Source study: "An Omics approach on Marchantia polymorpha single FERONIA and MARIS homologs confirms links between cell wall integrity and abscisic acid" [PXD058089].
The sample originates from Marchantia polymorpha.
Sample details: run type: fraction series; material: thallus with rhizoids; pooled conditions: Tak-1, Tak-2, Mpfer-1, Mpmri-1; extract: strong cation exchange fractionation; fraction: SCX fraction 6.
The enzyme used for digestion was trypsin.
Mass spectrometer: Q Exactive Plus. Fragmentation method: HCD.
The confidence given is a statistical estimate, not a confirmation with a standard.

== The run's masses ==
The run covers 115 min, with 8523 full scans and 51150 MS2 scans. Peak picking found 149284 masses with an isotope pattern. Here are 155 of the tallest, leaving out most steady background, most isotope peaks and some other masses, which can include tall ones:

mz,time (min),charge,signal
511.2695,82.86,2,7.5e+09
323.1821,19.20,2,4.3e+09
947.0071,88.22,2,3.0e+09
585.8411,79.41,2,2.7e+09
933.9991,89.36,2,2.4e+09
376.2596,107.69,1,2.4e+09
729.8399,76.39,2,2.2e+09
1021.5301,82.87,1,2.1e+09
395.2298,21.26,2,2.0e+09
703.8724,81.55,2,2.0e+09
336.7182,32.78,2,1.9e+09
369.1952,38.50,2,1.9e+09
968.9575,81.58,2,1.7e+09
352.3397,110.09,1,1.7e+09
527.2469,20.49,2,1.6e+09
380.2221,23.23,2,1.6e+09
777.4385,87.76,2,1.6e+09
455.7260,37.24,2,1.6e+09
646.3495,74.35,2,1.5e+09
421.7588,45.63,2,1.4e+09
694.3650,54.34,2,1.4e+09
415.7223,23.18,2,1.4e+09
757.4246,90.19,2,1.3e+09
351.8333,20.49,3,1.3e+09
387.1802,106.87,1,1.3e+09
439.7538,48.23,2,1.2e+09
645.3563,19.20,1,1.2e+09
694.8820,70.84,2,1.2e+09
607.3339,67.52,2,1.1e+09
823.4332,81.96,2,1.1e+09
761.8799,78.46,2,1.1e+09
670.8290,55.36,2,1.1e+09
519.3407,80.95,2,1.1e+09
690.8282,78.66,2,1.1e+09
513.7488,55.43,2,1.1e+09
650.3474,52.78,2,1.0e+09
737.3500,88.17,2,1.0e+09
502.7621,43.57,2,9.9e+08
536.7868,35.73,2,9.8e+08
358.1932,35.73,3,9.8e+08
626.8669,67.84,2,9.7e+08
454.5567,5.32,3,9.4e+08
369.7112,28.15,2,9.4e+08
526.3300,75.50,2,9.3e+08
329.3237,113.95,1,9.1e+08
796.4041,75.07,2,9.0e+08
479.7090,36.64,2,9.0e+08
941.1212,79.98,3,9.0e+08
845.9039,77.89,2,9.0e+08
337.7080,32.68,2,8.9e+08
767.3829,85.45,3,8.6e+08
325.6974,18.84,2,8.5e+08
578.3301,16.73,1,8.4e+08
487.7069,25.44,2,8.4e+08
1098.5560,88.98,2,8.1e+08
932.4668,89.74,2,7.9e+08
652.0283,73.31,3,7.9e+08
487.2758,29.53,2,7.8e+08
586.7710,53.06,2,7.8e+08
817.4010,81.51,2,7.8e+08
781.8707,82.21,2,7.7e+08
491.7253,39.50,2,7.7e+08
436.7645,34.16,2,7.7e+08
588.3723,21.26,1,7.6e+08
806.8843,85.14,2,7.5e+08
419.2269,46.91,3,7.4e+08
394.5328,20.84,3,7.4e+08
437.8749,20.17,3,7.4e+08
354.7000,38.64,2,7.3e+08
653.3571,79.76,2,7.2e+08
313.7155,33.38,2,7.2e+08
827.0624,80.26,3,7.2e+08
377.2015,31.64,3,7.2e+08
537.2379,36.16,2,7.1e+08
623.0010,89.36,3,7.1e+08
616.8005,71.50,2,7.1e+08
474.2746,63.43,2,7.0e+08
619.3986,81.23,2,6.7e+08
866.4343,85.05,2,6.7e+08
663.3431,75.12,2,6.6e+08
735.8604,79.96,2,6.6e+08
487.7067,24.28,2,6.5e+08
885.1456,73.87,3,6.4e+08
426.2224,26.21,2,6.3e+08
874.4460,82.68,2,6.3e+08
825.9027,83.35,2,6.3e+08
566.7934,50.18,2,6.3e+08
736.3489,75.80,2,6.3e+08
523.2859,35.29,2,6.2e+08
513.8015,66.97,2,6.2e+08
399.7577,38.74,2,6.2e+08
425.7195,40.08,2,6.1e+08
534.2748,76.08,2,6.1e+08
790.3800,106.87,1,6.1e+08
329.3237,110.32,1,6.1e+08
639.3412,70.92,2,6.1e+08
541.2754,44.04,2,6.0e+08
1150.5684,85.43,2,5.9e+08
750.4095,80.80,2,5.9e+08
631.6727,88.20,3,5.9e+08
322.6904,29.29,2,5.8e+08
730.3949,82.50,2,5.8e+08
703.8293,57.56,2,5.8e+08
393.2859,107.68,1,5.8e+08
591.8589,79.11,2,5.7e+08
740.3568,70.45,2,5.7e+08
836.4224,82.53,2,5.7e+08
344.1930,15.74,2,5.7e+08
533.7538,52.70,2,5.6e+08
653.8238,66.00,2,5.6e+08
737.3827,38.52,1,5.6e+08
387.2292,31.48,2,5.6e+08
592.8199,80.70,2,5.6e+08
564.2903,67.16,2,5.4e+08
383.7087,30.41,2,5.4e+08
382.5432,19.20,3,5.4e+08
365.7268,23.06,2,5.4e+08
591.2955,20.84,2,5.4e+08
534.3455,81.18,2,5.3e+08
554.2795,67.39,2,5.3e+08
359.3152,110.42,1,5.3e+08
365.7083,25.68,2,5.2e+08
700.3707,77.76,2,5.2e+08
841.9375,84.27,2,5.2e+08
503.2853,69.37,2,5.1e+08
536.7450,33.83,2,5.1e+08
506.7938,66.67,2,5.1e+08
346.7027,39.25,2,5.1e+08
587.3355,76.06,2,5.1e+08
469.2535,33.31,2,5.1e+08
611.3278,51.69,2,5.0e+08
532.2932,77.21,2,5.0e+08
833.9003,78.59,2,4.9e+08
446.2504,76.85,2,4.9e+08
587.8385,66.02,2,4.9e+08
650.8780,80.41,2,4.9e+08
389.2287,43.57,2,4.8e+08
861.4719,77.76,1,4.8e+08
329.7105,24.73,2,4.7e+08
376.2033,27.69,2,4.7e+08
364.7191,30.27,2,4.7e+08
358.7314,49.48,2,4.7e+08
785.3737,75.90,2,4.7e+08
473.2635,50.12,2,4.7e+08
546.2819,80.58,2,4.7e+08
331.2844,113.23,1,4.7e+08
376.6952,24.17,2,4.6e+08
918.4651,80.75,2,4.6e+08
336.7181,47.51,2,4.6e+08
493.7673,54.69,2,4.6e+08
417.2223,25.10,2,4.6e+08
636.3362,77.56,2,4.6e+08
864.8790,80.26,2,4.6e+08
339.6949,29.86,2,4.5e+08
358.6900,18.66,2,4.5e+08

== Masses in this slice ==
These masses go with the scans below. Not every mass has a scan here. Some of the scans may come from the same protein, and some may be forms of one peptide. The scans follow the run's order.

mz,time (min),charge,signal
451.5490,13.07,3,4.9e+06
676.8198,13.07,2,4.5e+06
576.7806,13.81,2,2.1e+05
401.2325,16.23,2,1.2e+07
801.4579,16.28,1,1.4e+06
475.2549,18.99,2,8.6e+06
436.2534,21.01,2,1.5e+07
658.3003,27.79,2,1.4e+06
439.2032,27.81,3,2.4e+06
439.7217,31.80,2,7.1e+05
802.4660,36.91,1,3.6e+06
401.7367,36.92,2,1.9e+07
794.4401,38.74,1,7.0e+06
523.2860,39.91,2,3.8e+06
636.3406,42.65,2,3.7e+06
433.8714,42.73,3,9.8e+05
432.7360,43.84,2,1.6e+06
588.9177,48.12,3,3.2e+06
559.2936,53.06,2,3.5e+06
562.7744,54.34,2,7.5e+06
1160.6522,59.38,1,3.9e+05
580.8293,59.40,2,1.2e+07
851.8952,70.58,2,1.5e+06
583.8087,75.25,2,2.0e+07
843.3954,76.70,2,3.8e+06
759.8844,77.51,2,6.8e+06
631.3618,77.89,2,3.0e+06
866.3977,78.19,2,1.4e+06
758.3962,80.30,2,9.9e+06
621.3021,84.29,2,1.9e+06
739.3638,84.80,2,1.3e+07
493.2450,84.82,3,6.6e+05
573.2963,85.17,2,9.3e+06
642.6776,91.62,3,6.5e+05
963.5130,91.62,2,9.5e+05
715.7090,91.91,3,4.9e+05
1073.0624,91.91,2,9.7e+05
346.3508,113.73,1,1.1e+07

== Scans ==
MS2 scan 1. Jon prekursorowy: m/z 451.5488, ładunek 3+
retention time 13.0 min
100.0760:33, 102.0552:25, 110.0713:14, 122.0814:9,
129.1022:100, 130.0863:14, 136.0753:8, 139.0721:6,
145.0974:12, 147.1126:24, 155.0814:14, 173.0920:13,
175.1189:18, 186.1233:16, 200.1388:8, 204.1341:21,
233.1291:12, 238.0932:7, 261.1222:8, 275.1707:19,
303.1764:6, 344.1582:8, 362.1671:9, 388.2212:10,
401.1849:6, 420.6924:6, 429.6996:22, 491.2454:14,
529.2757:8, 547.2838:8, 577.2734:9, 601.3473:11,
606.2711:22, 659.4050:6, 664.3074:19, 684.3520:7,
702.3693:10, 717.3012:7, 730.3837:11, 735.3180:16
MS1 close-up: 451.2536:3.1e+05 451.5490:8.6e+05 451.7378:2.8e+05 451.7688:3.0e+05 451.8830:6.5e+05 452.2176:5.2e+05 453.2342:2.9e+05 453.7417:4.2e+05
Rank 1: GKPYTAEDSEAGK (99%)
Protein: Uncharacterized protein (AXG93_632s1170, A0A176WHR2)
Fragment assignments:
mz,ion
102.06,E immonium
129.10,y1-H2O
130.09,y1-NH3
136.08,Y immonium
147.11,y1
186.12,b2
204.13,y2
275.17,y3
491.25,y5
529.28,b5-H2O
547.28,b5
606.27,y6
717.30,y7-H2O
735.32,y7

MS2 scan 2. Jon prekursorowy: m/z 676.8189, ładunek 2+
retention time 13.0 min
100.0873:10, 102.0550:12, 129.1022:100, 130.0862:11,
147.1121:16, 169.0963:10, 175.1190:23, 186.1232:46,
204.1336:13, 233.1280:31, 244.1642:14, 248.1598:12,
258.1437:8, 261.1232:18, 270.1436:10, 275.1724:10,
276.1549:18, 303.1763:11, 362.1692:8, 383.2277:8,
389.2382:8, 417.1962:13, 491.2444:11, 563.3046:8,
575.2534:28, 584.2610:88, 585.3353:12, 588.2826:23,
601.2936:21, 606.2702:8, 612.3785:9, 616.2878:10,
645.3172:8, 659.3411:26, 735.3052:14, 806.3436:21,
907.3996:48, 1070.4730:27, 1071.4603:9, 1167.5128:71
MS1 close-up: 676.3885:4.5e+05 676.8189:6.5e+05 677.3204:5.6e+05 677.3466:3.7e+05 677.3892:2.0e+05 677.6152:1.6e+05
Same neutral mass as scan 1, in a different charge state and at about the same time. Shared peaks include scan 1's b2, y1, y2, y3, y5, y6 and y7.
Rank 1: GKPYTAEDSEAGK (99%)
Protein: Uncharacterized protein (AXG93_632s1170, A0A176WHR2)
Fragment assignments:
mz,ion
102.06,E immonium
129.10,y1-H2O
130.09,y1-NH3
147.11,y1
169.10,b2-NH3
186.12,b2
204.13,y2
233.13,int PY-CO
258.14,y3-NH3
261.12,int PY
275.17,y3
362.17,int PYT
491.24,y5
575.25,b11(2+)
584.26,y11(2+)
601.29,b6-NH3
606.27,y6
735.31,y7
806.34,y8
907.40,y9
1167.51,y11

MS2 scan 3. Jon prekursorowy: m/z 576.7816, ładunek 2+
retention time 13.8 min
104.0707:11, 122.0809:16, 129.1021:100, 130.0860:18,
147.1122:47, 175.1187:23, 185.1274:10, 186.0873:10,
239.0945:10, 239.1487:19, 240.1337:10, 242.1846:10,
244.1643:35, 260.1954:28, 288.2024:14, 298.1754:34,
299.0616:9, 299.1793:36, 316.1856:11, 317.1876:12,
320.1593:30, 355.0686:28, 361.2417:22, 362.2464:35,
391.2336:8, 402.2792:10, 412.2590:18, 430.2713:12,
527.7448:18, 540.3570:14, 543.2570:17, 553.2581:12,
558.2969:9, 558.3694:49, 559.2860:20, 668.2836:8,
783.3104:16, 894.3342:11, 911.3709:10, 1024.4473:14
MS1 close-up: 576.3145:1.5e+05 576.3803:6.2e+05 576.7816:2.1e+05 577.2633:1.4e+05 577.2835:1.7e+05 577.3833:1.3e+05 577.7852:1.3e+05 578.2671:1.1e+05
Rank 1: KLQN[Deamidated]DYGGEK (99%)
Protein: Mitochondrial pyruvate carrier (AXG93_2022s1060, A0A176VZD5)
Fragment assignments:
mz,ion
129.10,y1-H2O
130.09,y1-NH3
147.11,y1
242.18,b2
553.26,y5
668.28,y6
783.31,y7
894.33,y8-NH3
911.37,y8
1024.45,y9

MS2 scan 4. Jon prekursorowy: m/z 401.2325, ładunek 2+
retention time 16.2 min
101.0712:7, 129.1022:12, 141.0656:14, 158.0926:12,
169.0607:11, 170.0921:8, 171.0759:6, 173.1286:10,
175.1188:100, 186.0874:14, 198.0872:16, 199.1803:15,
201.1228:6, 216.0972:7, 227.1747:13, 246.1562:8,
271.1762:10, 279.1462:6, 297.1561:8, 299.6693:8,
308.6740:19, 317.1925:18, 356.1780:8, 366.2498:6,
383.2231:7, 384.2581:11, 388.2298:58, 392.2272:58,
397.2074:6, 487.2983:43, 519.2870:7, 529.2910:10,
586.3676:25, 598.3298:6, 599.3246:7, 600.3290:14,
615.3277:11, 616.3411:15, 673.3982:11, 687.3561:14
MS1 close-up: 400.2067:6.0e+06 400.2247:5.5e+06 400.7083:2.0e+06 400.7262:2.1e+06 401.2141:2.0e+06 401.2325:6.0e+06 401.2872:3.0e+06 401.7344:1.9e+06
Rank 1: QSVVAAAR (99%)
Protein: Exocyst component Exo84 C-terminal domain-containing protein (AXG93_2997s1250, A0A176VRM7)
Fragment assignments:
mz,ion
101.07,a1
158.09,y1-NH3
175.12,y1
198.09,b2-H2O
216.10,b2
246.16,y2
297.16,b3-H2O
317.19,y3
388.23,y4
392.23,prec-H2O(2+)
397.21,b4-NH3
487.30,y5
586.37,y6
673.40,y7

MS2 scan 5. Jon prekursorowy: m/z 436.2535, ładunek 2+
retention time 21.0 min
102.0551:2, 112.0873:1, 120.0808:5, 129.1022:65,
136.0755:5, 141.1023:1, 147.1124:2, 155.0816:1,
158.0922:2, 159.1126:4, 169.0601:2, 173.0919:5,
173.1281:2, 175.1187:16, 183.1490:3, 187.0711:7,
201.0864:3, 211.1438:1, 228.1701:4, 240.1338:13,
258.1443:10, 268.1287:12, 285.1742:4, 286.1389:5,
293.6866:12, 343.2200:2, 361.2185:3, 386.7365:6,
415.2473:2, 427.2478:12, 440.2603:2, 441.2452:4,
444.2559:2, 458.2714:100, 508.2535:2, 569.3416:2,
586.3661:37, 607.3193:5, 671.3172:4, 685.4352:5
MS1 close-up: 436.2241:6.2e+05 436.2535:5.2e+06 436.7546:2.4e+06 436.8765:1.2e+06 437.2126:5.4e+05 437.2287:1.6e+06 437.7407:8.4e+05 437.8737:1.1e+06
Rank 1: [Acetyl]-GSVKPSVR (99%)
Protein: Exocyst component Exo84 C-terminal domain-containing protein (AXG93_2997s1250, A0A176VRM7)
Fragment assignments:
mz,ion
112.09,R-NH3 immonium
158.09,y1-NH3
169.06,b2-H2O
175.12,y1
187.07,b2
228.17,int VK
258.14,a3
268.13,b3-H2O
285.17,y5-NH3(2+)
286.14,b3
293.69,y5(2+)
343.22,y6(2+)
361.22,y3
386.74,y7(2+)
427.25,prec-H2O(2+)
440.26,y4-H2O
441.25,y4-NH3
458.27,y4
569.34,y5-NH3
586.37,y5
685.44,y6

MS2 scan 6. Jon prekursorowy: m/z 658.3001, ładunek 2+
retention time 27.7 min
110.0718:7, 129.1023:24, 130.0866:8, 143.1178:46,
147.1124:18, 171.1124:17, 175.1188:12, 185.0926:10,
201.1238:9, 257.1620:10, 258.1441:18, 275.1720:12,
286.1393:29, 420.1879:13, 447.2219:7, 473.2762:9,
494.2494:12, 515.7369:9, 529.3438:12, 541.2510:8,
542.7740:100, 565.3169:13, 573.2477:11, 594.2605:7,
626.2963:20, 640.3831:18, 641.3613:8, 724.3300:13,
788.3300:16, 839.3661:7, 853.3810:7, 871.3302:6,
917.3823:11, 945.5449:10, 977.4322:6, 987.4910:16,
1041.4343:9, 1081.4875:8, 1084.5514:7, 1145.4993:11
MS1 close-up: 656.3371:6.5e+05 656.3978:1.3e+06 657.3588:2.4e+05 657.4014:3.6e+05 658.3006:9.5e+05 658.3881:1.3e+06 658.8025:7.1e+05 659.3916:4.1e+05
Rank 1: GIDLEGHM[Oxidation]GDQK (99%)
Protein: Lipoxygenase (AXG93_4776s1460, A0A176VTP0)
Fragment assignments:
mz,ion
110.07,H immonium
129.10,y1-H2O
130.09,y1-NH3
143.12,a2
147.11,y1
171.11,b2
257.16,y2-H2O
258.14,a3
275.17,y2
286.14,b3
447.22,y4
515.74,y9(2+)
541.25,y10-CH4SO(2+)
573.25,y10(2+)
594.26,y5
788.33,y7
853.38,y8-CH4SO
917.38,y8
977.43,b10-CH4SO
1041.43,b10
1081.49,y10-CH4SO
1145.50,y10

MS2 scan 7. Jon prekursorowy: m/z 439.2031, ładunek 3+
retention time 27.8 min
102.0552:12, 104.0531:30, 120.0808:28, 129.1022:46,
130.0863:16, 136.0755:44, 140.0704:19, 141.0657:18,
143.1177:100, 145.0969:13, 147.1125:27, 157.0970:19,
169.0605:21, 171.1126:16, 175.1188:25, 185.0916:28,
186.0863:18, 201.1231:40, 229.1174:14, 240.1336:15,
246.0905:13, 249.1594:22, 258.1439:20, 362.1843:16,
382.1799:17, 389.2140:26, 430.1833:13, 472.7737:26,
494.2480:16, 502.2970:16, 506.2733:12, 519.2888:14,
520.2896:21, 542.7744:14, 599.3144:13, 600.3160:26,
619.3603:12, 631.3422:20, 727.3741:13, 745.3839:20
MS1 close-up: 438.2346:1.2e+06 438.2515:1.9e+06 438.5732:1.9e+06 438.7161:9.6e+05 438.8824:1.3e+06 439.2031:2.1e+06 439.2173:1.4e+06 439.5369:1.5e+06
Rank 1: GIDLEGHM[Oxidation]GDQK (60%)
Protein: Lipoxygenase (AXG93_4776s1460, A0A176VTP0), if the peptide is right
Fragment assignments:
mz,ion
102.06,E immonium
104.05,M immonium
129.10,y1-H2O
130.09,y1-NH3
143.12,a2
147.11,y1
171.11,b2
258.14,a3

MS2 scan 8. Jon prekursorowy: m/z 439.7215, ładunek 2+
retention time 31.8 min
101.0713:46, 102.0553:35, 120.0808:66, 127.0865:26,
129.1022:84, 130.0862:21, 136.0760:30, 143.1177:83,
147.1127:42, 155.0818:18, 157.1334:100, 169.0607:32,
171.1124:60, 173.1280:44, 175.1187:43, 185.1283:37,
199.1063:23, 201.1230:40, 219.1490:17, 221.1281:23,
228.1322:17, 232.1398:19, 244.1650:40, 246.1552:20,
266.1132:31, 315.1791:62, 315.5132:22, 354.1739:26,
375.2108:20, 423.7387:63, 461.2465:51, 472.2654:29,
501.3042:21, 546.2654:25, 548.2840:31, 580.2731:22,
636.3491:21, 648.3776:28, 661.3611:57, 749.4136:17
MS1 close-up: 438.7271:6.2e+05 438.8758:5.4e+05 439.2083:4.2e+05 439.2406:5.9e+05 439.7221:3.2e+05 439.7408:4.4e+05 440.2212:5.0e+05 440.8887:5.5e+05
Rank 1: VAQFEER (40%)
Protein: Cytochrome P450 (AXG93_725s1100, A0A176WFN9), if the peptide is right
Fragment assignments:
mz,ion
101.07,Q immonium
102.06,E immonium
120.08,F immonium
143.12,a2
171.11,b2
175.12,y1
580.27,y4

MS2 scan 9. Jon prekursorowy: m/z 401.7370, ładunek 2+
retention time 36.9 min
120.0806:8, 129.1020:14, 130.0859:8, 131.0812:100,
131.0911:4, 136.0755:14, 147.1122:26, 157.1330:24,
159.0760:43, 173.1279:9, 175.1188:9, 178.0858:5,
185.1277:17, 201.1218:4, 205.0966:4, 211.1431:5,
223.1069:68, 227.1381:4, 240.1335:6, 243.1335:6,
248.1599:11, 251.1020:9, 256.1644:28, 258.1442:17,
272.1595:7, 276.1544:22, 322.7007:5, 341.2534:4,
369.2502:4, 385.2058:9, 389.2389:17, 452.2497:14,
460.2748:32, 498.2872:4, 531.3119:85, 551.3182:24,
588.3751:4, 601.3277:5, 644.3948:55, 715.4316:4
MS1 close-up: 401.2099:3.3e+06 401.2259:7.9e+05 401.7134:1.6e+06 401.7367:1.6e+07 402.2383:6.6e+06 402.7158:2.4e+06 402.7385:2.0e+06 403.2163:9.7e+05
Rank 1: SAIAALEK (99%)
Protein: Exocyst component Exo84 C-terminal domain-containing protein (AXG93_2997s1250, A0A176VRM7)
Fragment assignments:
mz,ion
129.10,y1-H2O
130.09,y1-NH3
131.08,a2
147.11,y1
157.13,int AI-CO
159.08,b2
185.13,int AI
243.13,int LE
256.16,int AIA
258.14,y2-H2O
272.16,b3
276.15,y2
322.70,y6(2+)
369.25,int IAAL
385.21,int AALE
389.24,y3
460.27,y4
531.31,y5
644.39,y6
715.43,y7

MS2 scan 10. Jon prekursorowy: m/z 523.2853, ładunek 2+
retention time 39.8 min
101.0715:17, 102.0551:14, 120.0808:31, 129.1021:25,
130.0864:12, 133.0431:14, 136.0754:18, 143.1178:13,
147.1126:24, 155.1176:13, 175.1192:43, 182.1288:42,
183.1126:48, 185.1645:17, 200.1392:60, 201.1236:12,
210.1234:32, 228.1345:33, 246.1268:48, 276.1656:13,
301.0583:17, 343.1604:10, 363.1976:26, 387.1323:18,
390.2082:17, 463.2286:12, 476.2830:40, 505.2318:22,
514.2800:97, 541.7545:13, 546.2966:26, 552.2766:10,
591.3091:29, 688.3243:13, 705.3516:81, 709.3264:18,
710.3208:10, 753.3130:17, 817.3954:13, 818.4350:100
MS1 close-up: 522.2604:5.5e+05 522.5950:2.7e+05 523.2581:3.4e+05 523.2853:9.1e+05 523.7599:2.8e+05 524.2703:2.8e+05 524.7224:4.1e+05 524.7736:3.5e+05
Rank 1: QVINDLSTR (99%)
Protein: Exocyst component Exo84 C-terminal domain-containing protein (AXG93_2997s1250, A0A176VRM7)
Fragment assignments:
mz,ion
101.07,a1
175.12,y1
183.11,int LS-H2O
200.14,a2
201.12,int LS
210.12,b2-H2O
228.13,b2
276.17,y2
343.16,int IND
363.20,y3
476.28,y4
514.28,prec-H2O(2+)
552.28,b5-H2O
591.31,y5
688.32,y6-NH3
705.35,y6
818.44,y7

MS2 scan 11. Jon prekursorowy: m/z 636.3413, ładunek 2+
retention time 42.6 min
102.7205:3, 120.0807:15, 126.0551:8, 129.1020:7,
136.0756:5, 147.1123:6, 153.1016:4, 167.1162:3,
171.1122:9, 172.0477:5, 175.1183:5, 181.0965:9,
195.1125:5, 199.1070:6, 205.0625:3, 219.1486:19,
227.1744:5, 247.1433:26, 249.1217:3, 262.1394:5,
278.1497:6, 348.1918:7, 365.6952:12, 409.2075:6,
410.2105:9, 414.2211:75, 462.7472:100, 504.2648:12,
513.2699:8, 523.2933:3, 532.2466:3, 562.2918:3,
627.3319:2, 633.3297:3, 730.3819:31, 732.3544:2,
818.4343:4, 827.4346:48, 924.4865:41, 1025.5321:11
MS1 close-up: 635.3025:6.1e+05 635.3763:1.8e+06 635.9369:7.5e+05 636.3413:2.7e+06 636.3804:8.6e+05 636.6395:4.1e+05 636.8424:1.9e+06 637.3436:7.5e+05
Rank 1: VFTPPPASATQR (99%)
Protein: Lipoxygenase (AXG93_4776s1460, A0A176VTP0)
Fragment assignments:
mz,ion
120.08,F immonium
167.12,int PP-CO
171.11,int TP-CO
175.12,y1
181.10,int TP-H2O
195.11,int PP
199.11,int TP
219.15,a2
247.14,b2
249.12,int FT
348.19,b3
365.70,y7(2+)
414.22,y8(2+)
462.75,y9(2+)
504.26,y10-H2O(2+)
513.27,y10(2+)
562.29,y5
627.33,prec-H2O(2+)
633.33,y6
730.38,y7
827.43,y8
924.49,y9
1025.53,y10

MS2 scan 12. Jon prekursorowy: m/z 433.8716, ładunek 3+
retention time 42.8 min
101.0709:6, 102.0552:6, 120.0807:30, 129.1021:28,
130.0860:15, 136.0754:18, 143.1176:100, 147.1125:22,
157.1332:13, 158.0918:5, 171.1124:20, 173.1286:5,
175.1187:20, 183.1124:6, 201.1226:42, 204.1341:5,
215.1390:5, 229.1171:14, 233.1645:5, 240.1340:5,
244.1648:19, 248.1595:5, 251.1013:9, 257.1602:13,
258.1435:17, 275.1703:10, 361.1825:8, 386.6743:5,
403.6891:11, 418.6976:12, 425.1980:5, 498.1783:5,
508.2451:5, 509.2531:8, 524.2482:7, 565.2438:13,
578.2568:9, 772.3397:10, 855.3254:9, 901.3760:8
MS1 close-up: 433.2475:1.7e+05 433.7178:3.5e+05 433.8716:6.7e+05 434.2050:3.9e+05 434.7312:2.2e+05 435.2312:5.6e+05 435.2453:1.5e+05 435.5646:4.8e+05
Against scan 6, this peptide measures about 15.99 Da lighter. Recurring here: scan 6's b2, y1 and y2. Moved by the same mass, divided by the ion's charge: that scan's y5 to 578.26, y7 to 772.34, y8 to 901.38, y10(2+) to 565.24.
Rank 1: GIDLEGHMGDQK (99%)
Protein: Lipoxygenase (AXG93_4776s1460, A0A176VTP0)
Fragment assignments:
mz,ion
101.07,Q immonium
102.06,E immonium
129.10,y1-H2O
130.09,y1-NH3
143.12,a2
147.11,y1
171.11,b2
201.12,int ID-CO
229.12,int ID
257.16,y2-H2O
258.14,a3
275.17,y2
386.67,y7(2+)
565.24,y10(2+)
578.26,y5
772.34,y7
901.38,y8

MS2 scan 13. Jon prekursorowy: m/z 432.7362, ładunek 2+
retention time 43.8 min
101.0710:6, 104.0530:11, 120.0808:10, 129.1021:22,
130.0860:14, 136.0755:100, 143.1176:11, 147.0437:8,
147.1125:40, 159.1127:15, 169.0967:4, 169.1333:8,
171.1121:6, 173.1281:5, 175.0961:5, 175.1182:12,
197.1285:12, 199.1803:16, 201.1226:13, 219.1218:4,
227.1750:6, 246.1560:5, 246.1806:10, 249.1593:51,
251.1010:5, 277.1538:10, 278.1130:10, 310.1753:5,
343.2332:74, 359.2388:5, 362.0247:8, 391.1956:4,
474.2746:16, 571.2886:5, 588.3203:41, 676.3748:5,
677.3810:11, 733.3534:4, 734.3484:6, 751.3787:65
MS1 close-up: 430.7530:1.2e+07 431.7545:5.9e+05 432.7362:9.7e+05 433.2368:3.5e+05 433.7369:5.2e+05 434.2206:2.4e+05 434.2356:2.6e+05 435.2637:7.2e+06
Rank 1: IYNMPVK (99%)
Protein: SMP-30/Gluconolactonase/LRE-like region domain-containing protein (AXG93_492s1050, A0A176W3I4)
Fragment assignments:
mz,ion
104.05,M immonium
129.10,y1-H2O
130.09,y1-NH3
136.08,Y immonium
147.11,y1
169.13,int PV-CO
197.13,int PV
246.18,y2
249.16,a2
277.15,b2
278.11,int YN
343.23,y3
391.20,b3
474.27,y4
571.29,y5-NH3
588.32,y5
734.35,y6-NH3
751.38,y6

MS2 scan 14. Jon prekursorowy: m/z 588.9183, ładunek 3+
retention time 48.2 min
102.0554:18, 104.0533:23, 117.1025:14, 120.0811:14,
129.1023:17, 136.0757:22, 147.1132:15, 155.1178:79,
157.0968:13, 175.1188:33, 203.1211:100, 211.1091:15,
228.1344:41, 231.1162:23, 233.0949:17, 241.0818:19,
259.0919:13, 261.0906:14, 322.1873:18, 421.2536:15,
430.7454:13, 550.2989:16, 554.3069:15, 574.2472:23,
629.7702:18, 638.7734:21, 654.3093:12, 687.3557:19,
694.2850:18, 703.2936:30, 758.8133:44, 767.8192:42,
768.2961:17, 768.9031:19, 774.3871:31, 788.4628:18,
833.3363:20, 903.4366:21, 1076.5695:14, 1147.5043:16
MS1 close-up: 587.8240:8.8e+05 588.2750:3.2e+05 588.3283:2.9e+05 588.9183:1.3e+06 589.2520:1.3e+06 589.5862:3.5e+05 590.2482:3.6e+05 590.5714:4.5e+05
Rank 1: VMEEEDEESHEVFR (99%)
Protein: SMP-30/Gluconolactonase/LRE-like region domain-containing protein (AXG93_492s1050, A0A176W3I4)
Fragment assignments:
mz,ion
102.06,E immonium
104.05,M immonium
120.08,F immonium
175.12,y1
203.12,a2
231.12,b2
233.09,int ME-CO
241.08,int EE-H2O
259.09,int EE
261.09,int ME
322.19,y2
421.25,y3
550.30,y4
574.25,y9(2+)
629.77,y10-H2O(2+)
638.77,y10(2+)
687.36,y5
694.29,y11-H2O(2+)
703.29,y11(2+)
758.81,y12-H2O(2+)
767.82,y12(2+)
774.39,y6
833.34,y13(2+)
903.44,y7
1147.50,y9

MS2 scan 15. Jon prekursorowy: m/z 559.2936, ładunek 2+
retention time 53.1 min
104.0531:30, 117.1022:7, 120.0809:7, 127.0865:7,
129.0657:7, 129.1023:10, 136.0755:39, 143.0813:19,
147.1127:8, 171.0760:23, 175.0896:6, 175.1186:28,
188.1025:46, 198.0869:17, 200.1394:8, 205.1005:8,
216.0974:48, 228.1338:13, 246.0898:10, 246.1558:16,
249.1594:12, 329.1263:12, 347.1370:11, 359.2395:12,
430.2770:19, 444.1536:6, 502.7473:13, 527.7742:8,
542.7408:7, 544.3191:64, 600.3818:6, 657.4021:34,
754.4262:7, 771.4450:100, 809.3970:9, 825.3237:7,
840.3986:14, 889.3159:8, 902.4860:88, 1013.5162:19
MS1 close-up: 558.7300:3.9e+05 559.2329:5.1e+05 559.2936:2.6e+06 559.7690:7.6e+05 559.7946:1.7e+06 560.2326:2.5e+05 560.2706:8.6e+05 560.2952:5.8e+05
Rank 1: NTMNINAIAR (99%)
Protein: Lipoxygenase (AXG93_4776s1460, A0A176VTP0)
Fragment assignments:
mz,ion
104.05,M immonium
175.12,y1
188.10,a2
198.09,b2-H2O
200.14,int NI-CO
216.10,b2
228.13,int NI
246.09,int MN
246.16,y2
329.13,b3-H2O
347.14,b3
359.24,y3
430.28,y4
444.15,b4-NH3
544.32,y5
657.40,y6
754.43,y7-NH3
771.45,y7
902.49,y8

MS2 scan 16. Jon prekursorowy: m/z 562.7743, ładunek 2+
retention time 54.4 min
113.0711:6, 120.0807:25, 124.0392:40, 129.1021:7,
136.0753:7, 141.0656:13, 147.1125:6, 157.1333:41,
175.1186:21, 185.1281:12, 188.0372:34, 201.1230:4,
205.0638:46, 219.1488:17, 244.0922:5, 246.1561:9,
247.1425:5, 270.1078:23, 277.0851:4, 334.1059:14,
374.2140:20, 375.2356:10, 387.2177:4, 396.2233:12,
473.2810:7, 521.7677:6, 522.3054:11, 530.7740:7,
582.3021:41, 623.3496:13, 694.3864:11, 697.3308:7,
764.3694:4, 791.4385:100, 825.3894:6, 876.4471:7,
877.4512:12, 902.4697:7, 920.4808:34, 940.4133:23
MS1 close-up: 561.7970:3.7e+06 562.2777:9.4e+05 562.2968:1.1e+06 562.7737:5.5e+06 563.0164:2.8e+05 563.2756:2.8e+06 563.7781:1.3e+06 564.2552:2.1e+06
Rank 1: GM[Oxidation]EPATFSLR (99%)
Protein: Uncharacterized protein (AXG93_632s1170, A0A176WHR2)
Fragment assignments:
mz,ion
120.08,F immonium
141.07,b2-CH4SO
175.12,y1
201.12,int SL
205.06,b2
270.11,b3-CH4SO
277.09,int M[Oxidation]E
334.11,b3
375.24,y3
387.22,y7-H2O(2+)
396.22,y7(2+)
522.31,y4
530.77,prec-CH4SO(2+)
623.35,y5
694.39,y6
791.44,y7
902.47,y8-H2O
920.48,y8

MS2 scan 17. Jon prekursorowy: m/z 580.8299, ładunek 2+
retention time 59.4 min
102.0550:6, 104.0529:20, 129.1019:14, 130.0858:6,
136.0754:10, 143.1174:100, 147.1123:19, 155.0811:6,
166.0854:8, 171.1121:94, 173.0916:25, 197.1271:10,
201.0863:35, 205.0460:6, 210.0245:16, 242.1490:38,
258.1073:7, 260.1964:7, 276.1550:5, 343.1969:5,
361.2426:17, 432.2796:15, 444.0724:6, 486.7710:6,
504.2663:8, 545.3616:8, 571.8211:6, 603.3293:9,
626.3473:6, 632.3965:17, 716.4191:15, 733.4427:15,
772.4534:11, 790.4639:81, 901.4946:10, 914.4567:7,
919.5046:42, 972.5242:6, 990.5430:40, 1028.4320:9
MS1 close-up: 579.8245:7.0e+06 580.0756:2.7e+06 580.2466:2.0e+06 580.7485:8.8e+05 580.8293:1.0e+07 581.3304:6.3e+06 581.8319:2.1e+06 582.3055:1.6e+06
Rank 1: GLAEGTSLATIK (99%)
Protein: Exocyst component Exo84 C-terminal domain-containing protein (AXG93_2997s1250, A0A176VRM7)
Fragment assignments:
mz,ion
102.06,E immonium
129.10,y1-H2O
130.09,y1-NH3
143.12,a2
147.11,y1
155.08,int AT-H2O
171.11,b2
173.09,int AT
201.09,int AE
242.15,b3
258.11,int AEG
260.20,y2
361.24,y3
432.28,y4
486.77,y10-H2O(2+)
545.36,y5
571.82,prec-H2O(2+)
632.40,y6
716.42,y7-NH3
733.44,y7
772.45,y8-H2O
790.46,y8
901.49,y9-H2O
919.50,y9
972.52,y10-H2O
990.54,y10

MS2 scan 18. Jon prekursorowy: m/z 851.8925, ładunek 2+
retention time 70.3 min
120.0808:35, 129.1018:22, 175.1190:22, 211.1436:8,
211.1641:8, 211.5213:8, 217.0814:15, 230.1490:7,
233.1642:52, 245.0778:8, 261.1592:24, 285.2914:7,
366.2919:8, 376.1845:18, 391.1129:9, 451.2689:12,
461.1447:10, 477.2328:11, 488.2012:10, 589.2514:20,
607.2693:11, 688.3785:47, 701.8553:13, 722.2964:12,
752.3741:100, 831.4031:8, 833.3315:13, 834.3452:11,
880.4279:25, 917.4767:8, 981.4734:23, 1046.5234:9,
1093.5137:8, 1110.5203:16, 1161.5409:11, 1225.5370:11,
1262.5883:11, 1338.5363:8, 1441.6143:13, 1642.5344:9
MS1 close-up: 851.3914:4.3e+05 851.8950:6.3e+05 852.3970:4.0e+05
Rank 1: LFDTDETQPGM[Oxidation]IYR isolated at M+1 (70%); or LFDTDETQP[Oxidation]GMIYR isolated at M+1 (25%)
Protein: SMP-30/Gluconolactonase/LRE-like region domain-containing protein (AXG93_492s1050, A0A176W3I4)
Fragment assignments for the first candidate:
mz,ion
120.08,F immonium
175.12,y1
217.08,int DT
233.16,a2
245.08,int DE
261.16,b2
376.18,b3
451.27,y3
477.23,b4
688.38,y6-CH4SO
752.37,y6
880.43,y7
917.48,y8-CH4SO
981.47,y8
1046.52,y9-CH4SO
1093.51,y9-NH3
1110.52,y9
1161.54,y10-CH4SO
1225.54,y10
1262.59,y11-CH4SO
1441.61,y12

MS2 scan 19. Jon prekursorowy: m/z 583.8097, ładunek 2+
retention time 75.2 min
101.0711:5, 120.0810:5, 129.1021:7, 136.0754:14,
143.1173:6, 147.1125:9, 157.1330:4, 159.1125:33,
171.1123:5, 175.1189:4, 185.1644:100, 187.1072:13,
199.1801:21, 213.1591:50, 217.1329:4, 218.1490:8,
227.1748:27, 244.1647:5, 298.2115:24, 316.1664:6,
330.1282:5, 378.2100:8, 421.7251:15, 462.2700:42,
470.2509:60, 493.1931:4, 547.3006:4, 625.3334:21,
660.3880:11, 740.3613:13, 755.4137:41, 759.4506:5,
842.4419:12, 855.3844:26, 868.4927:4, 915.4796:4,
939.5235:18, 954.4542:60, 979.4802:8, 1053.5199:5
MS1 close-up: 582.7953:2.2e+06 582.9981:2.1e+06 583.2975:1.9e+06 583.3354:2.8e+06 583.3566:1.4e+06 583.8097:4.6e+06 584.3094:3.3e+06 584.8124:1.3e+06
Rank 1: LVVDDYPFAK (99%)
Protein: Lipoxygenase (AXG93_4776s1460, A0A176VTP0)
Fragment assignments:
mz,ion
120.08,F immonium
129.10,y1-H2O
136.08,Y immonium
147.11,y1
185.16,a2
213.16,b2
218.15,y2
316.17,int PFA
330.13,int VDD
462.27,y4
493.19,int VDDY
625.33,y5
740.36,y6
855.38,y7
954.45,y8
1053.52,y9

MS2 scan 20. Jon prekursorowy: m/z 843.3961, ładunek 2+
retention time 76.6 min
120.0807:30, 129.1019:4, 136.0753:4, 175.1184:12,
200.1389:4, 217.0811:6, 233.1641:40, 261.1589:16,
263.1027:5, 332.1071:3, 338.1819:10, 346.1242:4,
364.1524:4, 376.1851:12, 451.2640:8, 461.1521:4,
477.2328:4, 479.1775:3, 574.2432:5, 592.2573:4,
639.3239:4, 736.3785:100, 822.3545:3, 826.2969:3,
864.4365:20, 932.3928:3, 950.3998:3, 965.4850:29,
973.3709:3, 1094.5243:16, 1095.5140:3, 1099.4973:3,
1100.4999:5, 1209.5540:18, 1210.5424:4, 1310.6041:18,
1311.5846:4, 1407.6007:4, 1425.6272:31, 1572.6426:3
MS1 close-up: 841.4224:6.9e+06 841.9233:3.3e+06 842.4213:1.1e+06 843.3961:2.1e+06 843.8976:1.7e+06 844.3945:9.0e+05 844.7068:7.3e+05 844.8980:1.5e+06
Rank 1: LFDTDETQPGMIYR (99%)
Protein: SMP-30/Gluconolactonase/LRE-like region domain-containing protein (AXG93_492s1050, A0A176W3I4)
Fragment assignments:
mz,ion
120.08,F immonium
136.08,Y immonium
175.12,y1
217.08,int DT
233.16,a2
261.16,b2
263.10,int FD
332.11,int DTD
338.18,y2
346.12,int TDE
376.19,b3
451.26,y3
461.15,int DTDE
477.23,b4
479.18,int FDTD
574.24,b5-H2O
592.26,b5
639.32,y5
736.38,y6
822.35,b7
864.44,y7
932.39,b8-H2O
950.40,b8
965.49,y8
1094.52,y9
1209.55,y10
1310.60,y11
1425.63,y12

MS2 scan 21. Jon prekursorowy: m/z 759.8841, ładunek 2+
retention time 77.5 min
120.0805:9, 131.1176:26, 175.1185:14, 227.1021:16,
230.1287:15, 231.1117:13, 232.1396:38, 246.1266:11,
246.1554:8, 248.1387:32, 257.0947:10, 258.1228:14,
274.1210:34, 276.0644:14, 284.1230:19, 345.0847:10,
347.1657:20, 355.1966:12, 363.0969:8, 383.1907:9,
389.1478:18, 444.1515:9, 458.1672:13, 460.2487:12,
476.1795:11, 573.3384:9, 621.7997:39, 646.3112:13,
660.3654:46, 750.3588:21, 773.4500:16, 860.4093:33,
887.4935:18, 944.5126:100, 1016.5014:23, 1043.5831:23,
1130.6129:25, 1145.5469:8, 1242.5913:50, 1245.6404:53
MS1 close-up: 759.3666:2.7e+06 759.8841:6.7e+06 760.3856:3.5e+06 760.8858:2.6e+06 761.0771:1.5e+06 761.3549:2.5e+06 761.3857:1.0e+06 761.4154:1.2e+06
Rank 1: LC[Carbamidomethyl]DSVGNISLIDGR (99%)
Protein: Uncharacterized protein (AXG93_632s1170, A0A176WHR2)
Fragment assignments:
mz,ion
175.12,y1
232.14,y2
246.13,a2
274.12,b2
276.06,int C[Carbamidomethyl]D
345.08,int C[Carbamidomethyl]DS-H2O
347.17,y3
363.10,int C[Carbamidomethyl]DS
389.15,b3
458.17,b4-H2O
460.25,y4
476.18,b4
573.34,y5
660.37,y6
773.45,y7
887.49,y8
944.51,y9
1043.58,y10
1130.61,y11
1245.64,y12
Probable second peptide in the scan: QFPEGVVDAAEEAR, charge 2, m/z 759.36; its peaks: y2 246.16, y6 646.31, y8 860.41, y10 1016.50, y11 1145.55, y12 1242.59

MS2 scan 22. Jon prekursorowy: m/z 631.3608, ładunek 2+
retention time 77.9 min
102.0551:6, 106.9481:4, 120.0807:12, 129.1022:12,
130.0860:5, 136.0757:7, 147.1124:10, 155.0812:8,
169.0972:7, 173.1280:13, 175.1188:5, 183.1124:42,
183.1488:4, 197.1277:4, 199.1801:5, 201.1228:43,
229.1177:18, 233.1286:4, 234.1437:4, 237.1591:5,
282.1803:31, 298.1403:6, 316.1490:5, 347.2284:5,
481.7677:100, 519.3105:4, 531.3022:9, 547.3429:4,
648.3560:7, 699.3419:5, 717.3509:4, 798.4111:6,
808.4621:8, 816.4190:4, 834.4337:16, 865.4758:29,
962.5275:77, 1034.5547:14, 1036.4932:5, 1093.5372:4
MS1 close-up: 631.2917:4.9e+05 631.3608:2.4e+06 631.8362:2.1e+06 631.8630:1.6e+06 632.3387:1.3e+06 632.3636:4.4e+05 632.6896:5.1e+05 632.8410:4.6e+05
Rank 1: VTVPGGGFSLTVK (99%)
Protein: Exocyst component Exo84 C-terminal domain-containing protein (AXG93_2997s1250, A0A176VRM7)
Fragment assignments:
mz,ion
120.08,F immonium
129.10,y1-H2O
130.09,y1-NH3
147.11,y1
155.08,int PG
173.13,a2
183.11,b2-H2O
197.13,int VP
201.12,b2
282.18,b3-H2O
347.23,y3
481.77,y10(2+)
531.30,y11(2+)
547.34,y5
808.46,y8
865.48,y9
962.53,y10

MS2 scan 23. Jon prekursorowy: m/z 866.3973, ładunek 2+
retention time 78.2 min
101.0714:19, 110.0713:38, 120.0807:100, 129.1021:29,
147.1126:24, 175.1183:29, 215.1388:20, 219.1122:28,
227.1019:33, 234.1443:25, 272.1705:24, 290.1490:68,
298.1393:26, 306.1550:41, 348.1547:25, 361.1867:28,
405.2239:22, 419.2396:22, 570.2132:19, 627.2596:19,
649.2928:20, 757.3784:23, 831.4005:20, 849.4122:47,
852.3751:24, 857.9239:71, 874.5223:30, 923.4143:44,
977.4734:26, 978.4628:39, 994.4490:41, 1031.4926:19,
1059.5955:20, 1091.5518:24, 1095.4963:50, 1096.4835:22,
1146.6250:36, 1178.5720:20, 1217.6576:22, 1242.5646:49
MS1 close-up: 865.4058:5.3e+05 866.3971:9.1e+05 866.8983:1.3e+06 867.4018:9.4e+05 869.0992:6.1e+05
Rank 1: AAFAEFTAAM[Oxidation]DNLESK (99%)
Protein: Lipoxygenase (AXG93_4776s1460, A0A176VTP0)
Fragment assignments:
mz,ion
120.08,F immonium
129.10,y1-H2O
147.11,y1
234.14,y2
290.15,b3
348.15,int FAE
361.19,b4
852.38,y7
923.41,y8
994.45,y9
1031.49,y10-CH4SO
1095.50,y10
1178.57,y11-CH4SO
1242.56,y11

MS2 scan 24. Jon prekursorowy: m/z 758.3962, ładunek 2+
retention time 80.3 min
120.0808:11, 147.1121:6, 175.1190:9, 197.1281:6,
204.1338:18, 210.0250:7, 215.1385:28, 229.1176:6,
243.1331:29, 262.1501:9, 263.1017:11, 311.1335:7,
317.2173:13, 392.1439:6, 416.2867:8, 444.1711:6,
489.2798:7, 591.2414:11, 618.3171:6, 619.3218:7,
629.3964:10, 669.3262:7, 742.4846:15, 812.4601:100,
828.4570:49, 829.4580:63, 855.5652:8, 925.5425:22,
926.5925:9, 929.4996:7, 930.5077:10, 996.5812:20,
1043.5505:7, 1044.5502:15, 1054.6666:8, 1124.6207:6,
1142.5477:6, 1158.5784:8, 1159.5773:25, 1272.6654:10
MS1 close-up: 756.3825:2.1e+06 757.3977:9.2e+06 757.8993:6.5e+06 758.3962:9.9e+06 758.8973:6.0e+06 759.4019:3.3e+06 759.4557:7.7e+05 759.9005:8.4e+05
Rank 1: FDEQALPQDLIAR (99%)
Protein: Lipoxygenase (AXG93_4776s1460, A0A176VTP0)
Fragment assignments:
mz,ion
120.08,F immonium
175.12,y1
263.10,b2
392.14,b3
444.17,int DEQA
591.24,b5
812.46,y7
925.54,y8
996.58,y9

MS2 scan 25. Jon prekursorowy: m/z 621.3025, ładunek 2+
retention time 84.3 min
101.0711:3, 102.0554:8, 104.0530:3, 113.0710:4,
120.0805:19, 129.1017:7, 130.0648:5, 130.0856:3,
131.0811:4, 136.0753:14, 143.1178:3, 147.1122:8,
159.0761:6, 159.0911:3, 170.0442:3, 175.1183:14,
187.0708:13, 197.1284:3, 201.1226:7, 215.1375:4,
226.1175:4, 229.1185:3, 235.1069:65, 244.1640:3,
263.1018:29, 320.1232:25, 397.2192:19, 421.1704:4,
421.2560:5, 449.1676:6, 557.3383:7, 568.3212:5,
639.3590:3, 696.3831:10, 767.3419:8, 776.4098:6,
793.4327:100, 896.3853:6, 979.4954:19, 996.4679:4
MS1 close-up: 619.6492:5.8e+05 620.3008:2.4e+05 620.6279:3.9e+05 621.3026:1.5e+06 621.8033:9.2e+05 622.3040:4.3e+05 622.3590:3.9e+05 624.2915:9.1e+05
Rank 1: DFGEPGAFFVR (99%)
Protein: Lipoxygenase (AXG93_4776s1460, A0A176VTP0)
Fragment assignments:
mz,ion
102.06,E immonium
120.08,F immonium
159.08,int GE-CO
175.12,y1
187.07,int GE
226.12,int PGA
235.11,a2
263.10,b2
320.12,b3
397.22,y7(2+)
421.17,a4
421.26,y3
449.17,b4
568.32,y4
639.36,y5
696.38,y6
776.41,y7-NH3
793.43,y7
979.50,y9

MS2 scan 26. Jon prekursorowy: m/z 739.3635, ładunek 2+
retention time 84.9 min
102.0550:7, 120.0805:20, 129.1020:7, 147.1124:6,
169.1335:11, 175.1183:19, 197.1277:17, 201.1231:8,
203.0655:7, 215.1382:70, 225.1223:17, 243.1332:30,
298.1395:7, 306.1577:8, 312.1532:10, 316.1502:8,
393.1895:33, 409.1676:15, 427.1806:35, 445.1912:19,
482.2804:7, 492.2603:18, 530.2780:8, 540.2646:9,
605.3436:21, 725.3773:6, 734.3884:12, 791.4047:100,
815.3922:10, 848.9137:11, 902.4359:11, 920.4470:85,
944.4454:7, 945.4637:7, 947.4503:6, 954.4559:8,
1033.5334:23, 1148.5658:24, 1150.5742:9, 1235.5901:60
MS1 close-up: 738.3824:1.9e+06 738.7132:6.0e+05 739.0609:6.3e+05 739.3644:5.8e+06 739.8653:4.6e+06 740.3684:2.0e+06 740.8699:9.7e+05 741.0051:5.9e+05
Rank 1: ELSDLEGELVSMR (99%)
Protein: Exocyst component Exo84 C-terminal domain-containing protein (AXG93_2997s1250, A0A176VRM7)
Fragment assignments:
mz,ion
102.06,a1
175.12,y1
201.12,int LS
203.07,int SD
215.14,a2
225.12,b2-H2O
243.13,b2
298.14,int LSD-H2O
306.16,y2
312.15,b3-H2O
316.15,int LSD
393.19,y3
427.18,b4-H2O
445.19,b4
492.26,y4
540.26,b5-H2O
605.34,y5
734.39,y6
791.40,y7
902.44,y8-H2O
920.45,y8
1033.53,y9
1148.57,y10
1235.59,y11

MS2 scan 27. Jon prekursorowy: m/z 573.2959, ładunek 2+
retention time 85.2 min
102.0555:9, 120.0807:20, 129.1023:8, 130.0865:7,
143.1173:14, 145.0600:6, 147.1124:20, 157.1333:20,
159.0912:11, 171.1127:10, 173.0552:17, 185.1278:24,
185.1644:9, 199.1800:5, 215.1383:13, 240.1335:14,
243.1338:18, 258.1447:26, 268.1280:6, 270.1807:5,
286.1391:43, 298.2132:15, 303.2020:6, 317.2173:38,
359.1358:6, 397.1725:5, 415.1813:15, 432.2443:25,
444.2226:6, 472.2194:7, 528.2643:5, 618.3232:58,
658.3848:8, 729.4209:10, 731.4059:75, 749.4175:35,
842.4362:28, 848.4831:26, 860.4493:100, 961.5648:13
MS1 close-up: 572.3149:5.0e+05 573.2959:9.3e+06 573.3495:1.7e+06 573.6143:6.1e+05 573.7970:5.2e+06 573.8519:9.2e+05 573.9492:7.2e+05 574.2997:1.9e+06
Rank 1: DGLELWDGIK (99%)
Protein: Lipoxygenase (AXG93_4776s1460, A0A176VTP0)
Fragment assignments:
mz,ion
102.06,E immonium
129.10,y1-H2O
130.09,y1-NH3
143.12,int GL-CO
145.06,a2
147.11,y1
159.09,W immonium
171.11,int GL
173.06,b2
215.14,int LE-CO
243.13,int LE
258.14,a3
268.13,b3-H2O
286.14,b3
317.22,y3
359.14,int WDG
397.17,b4-H2O
415.18,b4
432.24,y4
472.22,int LWDG
528.26,b5
618.32,y5
731.41,y6
842.44,y7-H2O
860.45,y7
Probable second peptide in the scan: ALIVGEFIGVK, charge 2, m/z 573.35; its peaks: b2 185.13, b3 298.21, y3 303.20, y7 749.42, y8 848.48, y9 961.56

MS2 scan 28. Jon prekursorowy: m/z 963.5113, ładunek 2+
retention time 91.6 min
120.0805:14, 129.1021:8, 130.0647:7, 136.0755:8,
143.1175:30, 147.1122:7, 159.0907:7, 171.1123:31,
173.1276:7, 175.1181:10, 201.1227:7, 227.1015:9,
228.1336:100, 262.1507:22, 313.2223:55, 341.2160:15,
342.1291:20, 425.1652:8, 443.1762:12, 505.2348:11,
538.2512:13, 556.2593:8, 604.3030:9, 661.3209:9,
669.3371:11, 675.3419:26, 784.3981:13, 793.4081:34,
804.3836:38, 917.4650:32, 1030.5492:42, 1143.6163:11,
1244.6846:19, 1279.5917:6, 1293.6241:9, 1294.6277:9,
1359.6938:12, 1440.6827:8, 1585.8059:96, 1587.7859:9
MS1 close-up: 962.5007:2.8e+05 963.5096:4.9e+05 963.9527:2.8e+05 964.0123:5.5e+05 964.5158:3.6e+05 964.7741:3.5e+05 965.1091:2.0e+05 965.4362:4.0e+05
Rank 1: AVGLPEDTILLEAVQDSR (99%)
Protein: SURF1-like protein (AXG93_400s1050, A0A176WP36)
Fragment assignments:
mz,ion
143.12,a2
171.11,b2
175.12,y1
227.10,int PE
228.13,b3
262.15,y2
313.22,a4
341.22,b4
342.13,int PED
443.18,int PEDT
505.23,y4
556.26,int PEDTI
604.30,y5
675.34,y6
784.40,y14-H2O(2+)
793.41,y14(2+)
804.38,y7
917.47,y8
1030.55,y9
1244.68,y11
1359.69,y12
1585.81,y14

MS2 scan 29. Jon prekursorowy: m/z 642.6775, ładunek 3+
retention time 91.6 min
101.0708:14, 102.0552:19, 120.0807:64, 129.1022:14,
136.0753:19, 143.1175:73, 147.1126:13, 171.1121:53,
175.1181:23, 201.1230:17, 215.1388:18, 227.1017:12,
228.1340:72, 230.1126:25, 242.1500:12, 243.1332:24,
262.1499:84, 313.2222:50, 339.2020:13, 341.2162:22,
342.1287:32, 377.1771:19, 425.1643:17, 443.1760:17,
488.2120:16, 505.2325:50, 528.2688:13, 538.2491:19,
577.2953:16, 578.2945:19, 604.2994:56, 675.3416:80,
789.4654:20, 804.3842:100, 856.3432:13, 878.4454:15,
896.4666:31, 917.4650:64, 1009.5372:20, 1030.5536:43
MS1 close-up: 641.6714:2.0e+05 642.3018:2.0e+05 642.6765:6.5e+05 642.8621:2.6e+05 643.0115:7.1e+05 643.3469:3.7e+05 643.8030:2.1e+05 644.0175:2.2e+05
Same neutral mass as scan 28, at another charge and at about the same time. The peaks in common include scan 28's y1, y2, y4, y5, y6, y7, y8 and y9.
Rank 1: AVGLPEDTILLEAVQDSR (99%)
Protein: SURF1-like protein (AXG93_400s1050, A0A176WP36)
Fragment assignments:
mz,ion
101.07,Q immonium
102.06,E immonium
143.12,a2
171.11,b2
175.12,y1
215.14,int TI
227.10,int PE
228.13,b3
243.13,int LE
262.15,y2
313.22,a4
341.22,b4
342.13,int PED
377.18,y3
443.18,int PEDT
488.21,y4-NH3
505.23,y4
604.30,y5
675.34,y6
804.38,y7
878.45,y16(2+)
896.47,b9
917.47,y8
1009.54,b10
1030.55,y9

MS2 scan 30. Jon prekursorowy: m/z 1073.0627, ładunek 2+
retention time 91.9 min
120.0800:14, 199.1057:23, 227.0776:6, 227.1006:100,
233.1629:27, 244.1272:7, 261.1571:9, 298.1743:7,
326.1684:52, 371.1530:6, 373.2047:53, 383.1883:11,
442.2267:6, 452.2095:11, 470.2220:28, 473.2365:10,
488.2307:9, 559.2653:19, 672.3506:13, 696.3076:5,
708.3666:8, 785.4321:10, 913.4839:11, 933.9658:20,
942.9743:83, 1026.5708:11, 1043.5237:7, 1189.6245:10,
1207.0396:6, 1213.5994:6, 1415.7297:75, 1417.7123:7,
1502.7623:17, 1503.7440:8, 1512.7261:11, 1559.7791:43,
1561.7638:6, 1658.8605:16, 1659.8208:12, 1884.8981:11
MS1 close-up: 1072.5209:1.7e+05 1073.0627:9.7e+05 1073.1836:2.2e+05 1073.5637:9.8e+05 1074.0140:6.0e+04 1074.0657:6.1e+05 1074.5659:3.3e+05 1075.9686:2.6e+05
Rank 1: FIPEVGSPEYLQLIADPEK (99%)
Protein: Lipoxygenase (AXG93_4776s1460, A0A176VTP0)
Fragment assignments:
mz,ion
120.08,F immonium
199.11,int PE-CO
227.10,int PE
233.16,a2
244.13,int VGS
261.16,b2
326.17,int PEV
371.15,int GSPE
373.20,y3
383.19,int PEVG
470.22,y4-H2O
488.23,y4
559.27,y5
672.35,y6
708.37,y12(2+)
785.43,y7
913.48,y8
933.97,y17-H2O(2+)
942.97,y17(2+)
1026.57,y9
1189.62,y10
1415.73,y12
1502.76,y13
1559.78,y14
1658.86,y15

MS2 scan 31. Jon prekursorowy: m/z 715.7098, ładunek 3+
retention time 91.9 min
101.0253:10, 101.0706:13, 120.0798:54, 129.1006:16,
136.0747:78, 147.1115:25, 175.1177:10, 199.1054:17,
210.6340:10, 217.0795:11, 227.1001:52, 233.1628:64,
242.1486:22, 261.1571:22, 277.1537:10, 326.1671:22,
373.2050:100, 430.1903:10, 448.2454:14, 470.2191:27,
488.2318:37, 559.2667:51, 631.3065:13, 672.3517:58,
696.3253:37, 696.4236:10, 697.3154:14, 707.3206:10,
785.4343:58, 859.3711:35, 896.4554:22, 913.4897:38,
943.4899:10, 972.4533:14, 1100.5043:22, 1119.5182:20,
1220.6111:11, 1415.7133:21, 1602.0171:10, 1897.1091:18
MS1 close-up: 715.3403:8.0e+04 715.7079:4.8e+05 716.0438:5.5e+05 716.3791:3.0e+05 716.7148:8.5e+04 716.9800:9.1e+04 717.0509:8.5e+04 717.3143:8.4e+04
The same neutral mass as scan 30, in a different charge state and at about the same time. Shared peaks include that scan's b2, y3, y4, y5, y6, y7 and y8.
Rank 1: FIPEVGSPEYLQLIADPEK (99%)
Protein: Lipoxygenase (AXG93_4776s1460, A0A176VTP0)
Fragment assignments:
mz,ion
101.07,Q immonium
120.08,F immonium
129.10,y1-H2O
136.07,Y immonium
147.11,y1
199.11,int PE-CO
227.10,int PE
233.16,a2
242.15,int LQ
261.16,b2
277.15,int YL
326.17,int PEV
373.21,y3
448.25,y8-H2O(2+)
470.22,y4-H2O
488.23,y4
559.27,y5
631.31,int PEYLQ
672.35,y6
785.43,y7
913.49,y8
1119.52,b10

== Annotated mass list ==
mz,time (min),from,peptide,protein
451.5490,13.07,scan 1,GKPYTAEDSEAGK,Uncharacterized protein (A0A176WHR2)
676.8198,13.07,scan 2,GKPYTAEDSEAGK,Uncharacterized protein (A0A176WHR2)
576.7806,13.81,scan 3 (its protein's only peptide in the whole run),KLQN[Deamidated]DYGGEK,Mitochondrial pyruvate carrier (A0A176VZD5) (rests on one peptide)
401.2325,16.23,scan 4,QSVVAAAR,Exocyst component Exo84 C-terminal domain-containing protein (A0A176VRM7)
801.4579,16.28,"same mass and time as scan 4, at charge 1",QSVVAAAR,Exocyst component Exo84 C-terminal domain-containing protein (A0A176VRM7)
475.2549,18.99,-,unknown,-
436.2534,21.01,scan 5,[Acetyl]-GSVKPSVR,Exocyst component Exo84 C-terminal domain-containing protein (A0A176VRM7)
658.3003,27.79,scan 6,GIDLEGHM[Oxidation]GDQK,Lipoxygenase (A0A176VTP0)
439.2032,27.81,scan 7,GIDLEGHM[Oxidation]GDQK (uncertain),"Lipoxygenase (A0A176VTP0), if the peptide is right"
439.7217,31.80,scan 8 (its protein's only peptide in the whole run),VAQFEER (only a guess),"Cytochrome P450 (A0A176WFN9), if the peptide is right (rests on one peptide)"
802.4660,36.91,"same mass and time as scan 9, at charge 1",SAIAALEK,Exocyst component Exo84 C-terminal domain-containing protein (A0A176VRM7)
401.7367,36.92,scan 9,SAIAALEK,Exocyst component Exo84 C-terminal domain-containing protein (A0A176VRM7)
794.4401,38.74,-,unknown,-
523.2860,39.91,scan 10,QVINDLSTR,Exocyst component Exo84 C-terminal domain-containing protein (A0A176VRM7)
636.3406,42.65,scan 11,VFTPPPASATQR,Lipoxygenase (A0A176VTP0)
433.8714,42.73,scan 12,GIDLEGHMGDQK,Lipoxygenase (A0A176VTP0)
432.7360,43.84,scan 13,IYNMPVK,SMP-30/Gluconolactonase/LRE-like region domain-containing protein (A0A176W3I4)
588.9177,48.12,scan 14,VMEEEDEESHEVFR,SMP-30/Gluconolactonase/LRE-like region domain-containing protein (A0A176W3I4)
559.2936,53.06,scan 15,NTMNINAIAR,Lipoxygenase (A0A176VTP0)
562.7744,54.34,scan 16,GM[Oxidation]EPATFSLR,Uncharacterized protein (A0A176WHR2)
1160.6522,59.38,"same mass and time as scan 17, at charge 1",GLAEGTSLATIK,Exocyst component Exo84 C-terminal domain-containing protein (A0A176VRM7)
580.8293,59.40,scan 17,GLAEGTSLATIK,Exocyst component Exo84 C-terminal domain-containing protein (A0A176VRM7)
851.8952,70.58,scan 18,LFDTDETQPGM[Oxidation]IYR isolated at M+1 (site uncertain),SMP-30/Gluconolactonase/LRE-like region domain-containing protein (A0A176W3I4)
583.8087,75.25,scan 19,LVVDDYPFAK,Lipoxygenase (A0A176VTP0)
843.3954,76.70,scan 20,LFDTDETQPGMIYR,SMP-30/Gluconolactonase/LRE-like region domain-containing protein (A0A176W3I4)
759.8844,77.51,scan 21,LC[Carbamidomethyl]DSVGNISLIDGR,Uncharacterized protein (A0A176WHR2)
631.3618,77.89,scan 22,VTVPGGGFSLTVK,Exocyst component Exo84 C-terminal domain-containing protein (A0A176VRM7)
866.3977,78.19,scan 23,AAFAEFTAAM[Oxidation]DNLESK,Lipoxygenase (A0A176VTP0)
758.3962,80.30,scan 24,FDEQALPQDLIAR,Lipoxygenase (A0A176VTP0)
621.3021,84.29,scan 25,DFGEPGAFFVR,Lipoxygenase (A0A176VTP0)
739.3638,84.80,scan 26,ELSDLEGELVSMR,Exocyst component Exo84 C-terminal domain-containing protein (A0A176VRM7)
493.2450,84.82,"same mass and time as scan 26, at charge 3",ELSDLEGELVSMR,Exocyst component Exo84 C-terminal domain-containing protein (A0A176VRM7)
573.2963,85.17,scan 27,DGLELWDGIK,Lipoxygenase (A0A176VTP0)
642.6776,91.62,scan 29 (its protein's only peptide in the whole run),AVGLPEDTILLEAVQDSR,SURF1-like protein (A0A176WP36) (rests on one peptide)
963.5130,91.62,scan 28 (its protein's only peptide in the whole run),AVGLPEDTILLEAVQDSR,SURF1-like protein (A0A176WP36) (rests on one peptide)
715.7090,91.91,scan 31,FIPEVGSPEYLQLIADPEK,Lipoxygenase (A0A176VTP0)
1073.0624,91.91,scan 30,FIPEVGSPEYLQLIADPEK,Lipoxygenase (A0A176VTP0)
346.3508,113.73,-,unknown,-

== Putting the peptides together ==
- Scans 1, 2, 16 and 21: 3 peptides of Uncharacterized protein (AXG93_632s1170, A0A176WHR2). These scans cover residues 73-99 and 110-119 of its 166 residues.
- Scans 4, 5, 9, 10, 17, 22 and 26: 7 peptides of Exocyst component Exo84 C-terminal domain-containing protein (AXG93_2997s1250, A0A176VRM7). These scans cover residues 2-9, 94-106, 118-129, 233-240, 415-427, 546-553 and 711-719 of its 784 residues.
- Scans 6, 11, 12, 15, 19, 23, 24, 25, 27, 30 and 31: 9 peptides of Lipoxygenase (AXG93_4776s1460, A0A176VTP0). These scans cover residues 204-214, 406-417, 591-602, 661-670, 704-716, 732-751, 844-862 and 910-925 of its 968 residues. Scan 7 may belong here too.
- Scans 13, 14, 18 and 20: 3 peptides of SMP-30/Gluconolactonase/LRE-like region domain-containing protein (AXG93_492s1050, A0A176W3I4). These scans cover residues 2-15, 126-139 and 241-247 of its 327 residues.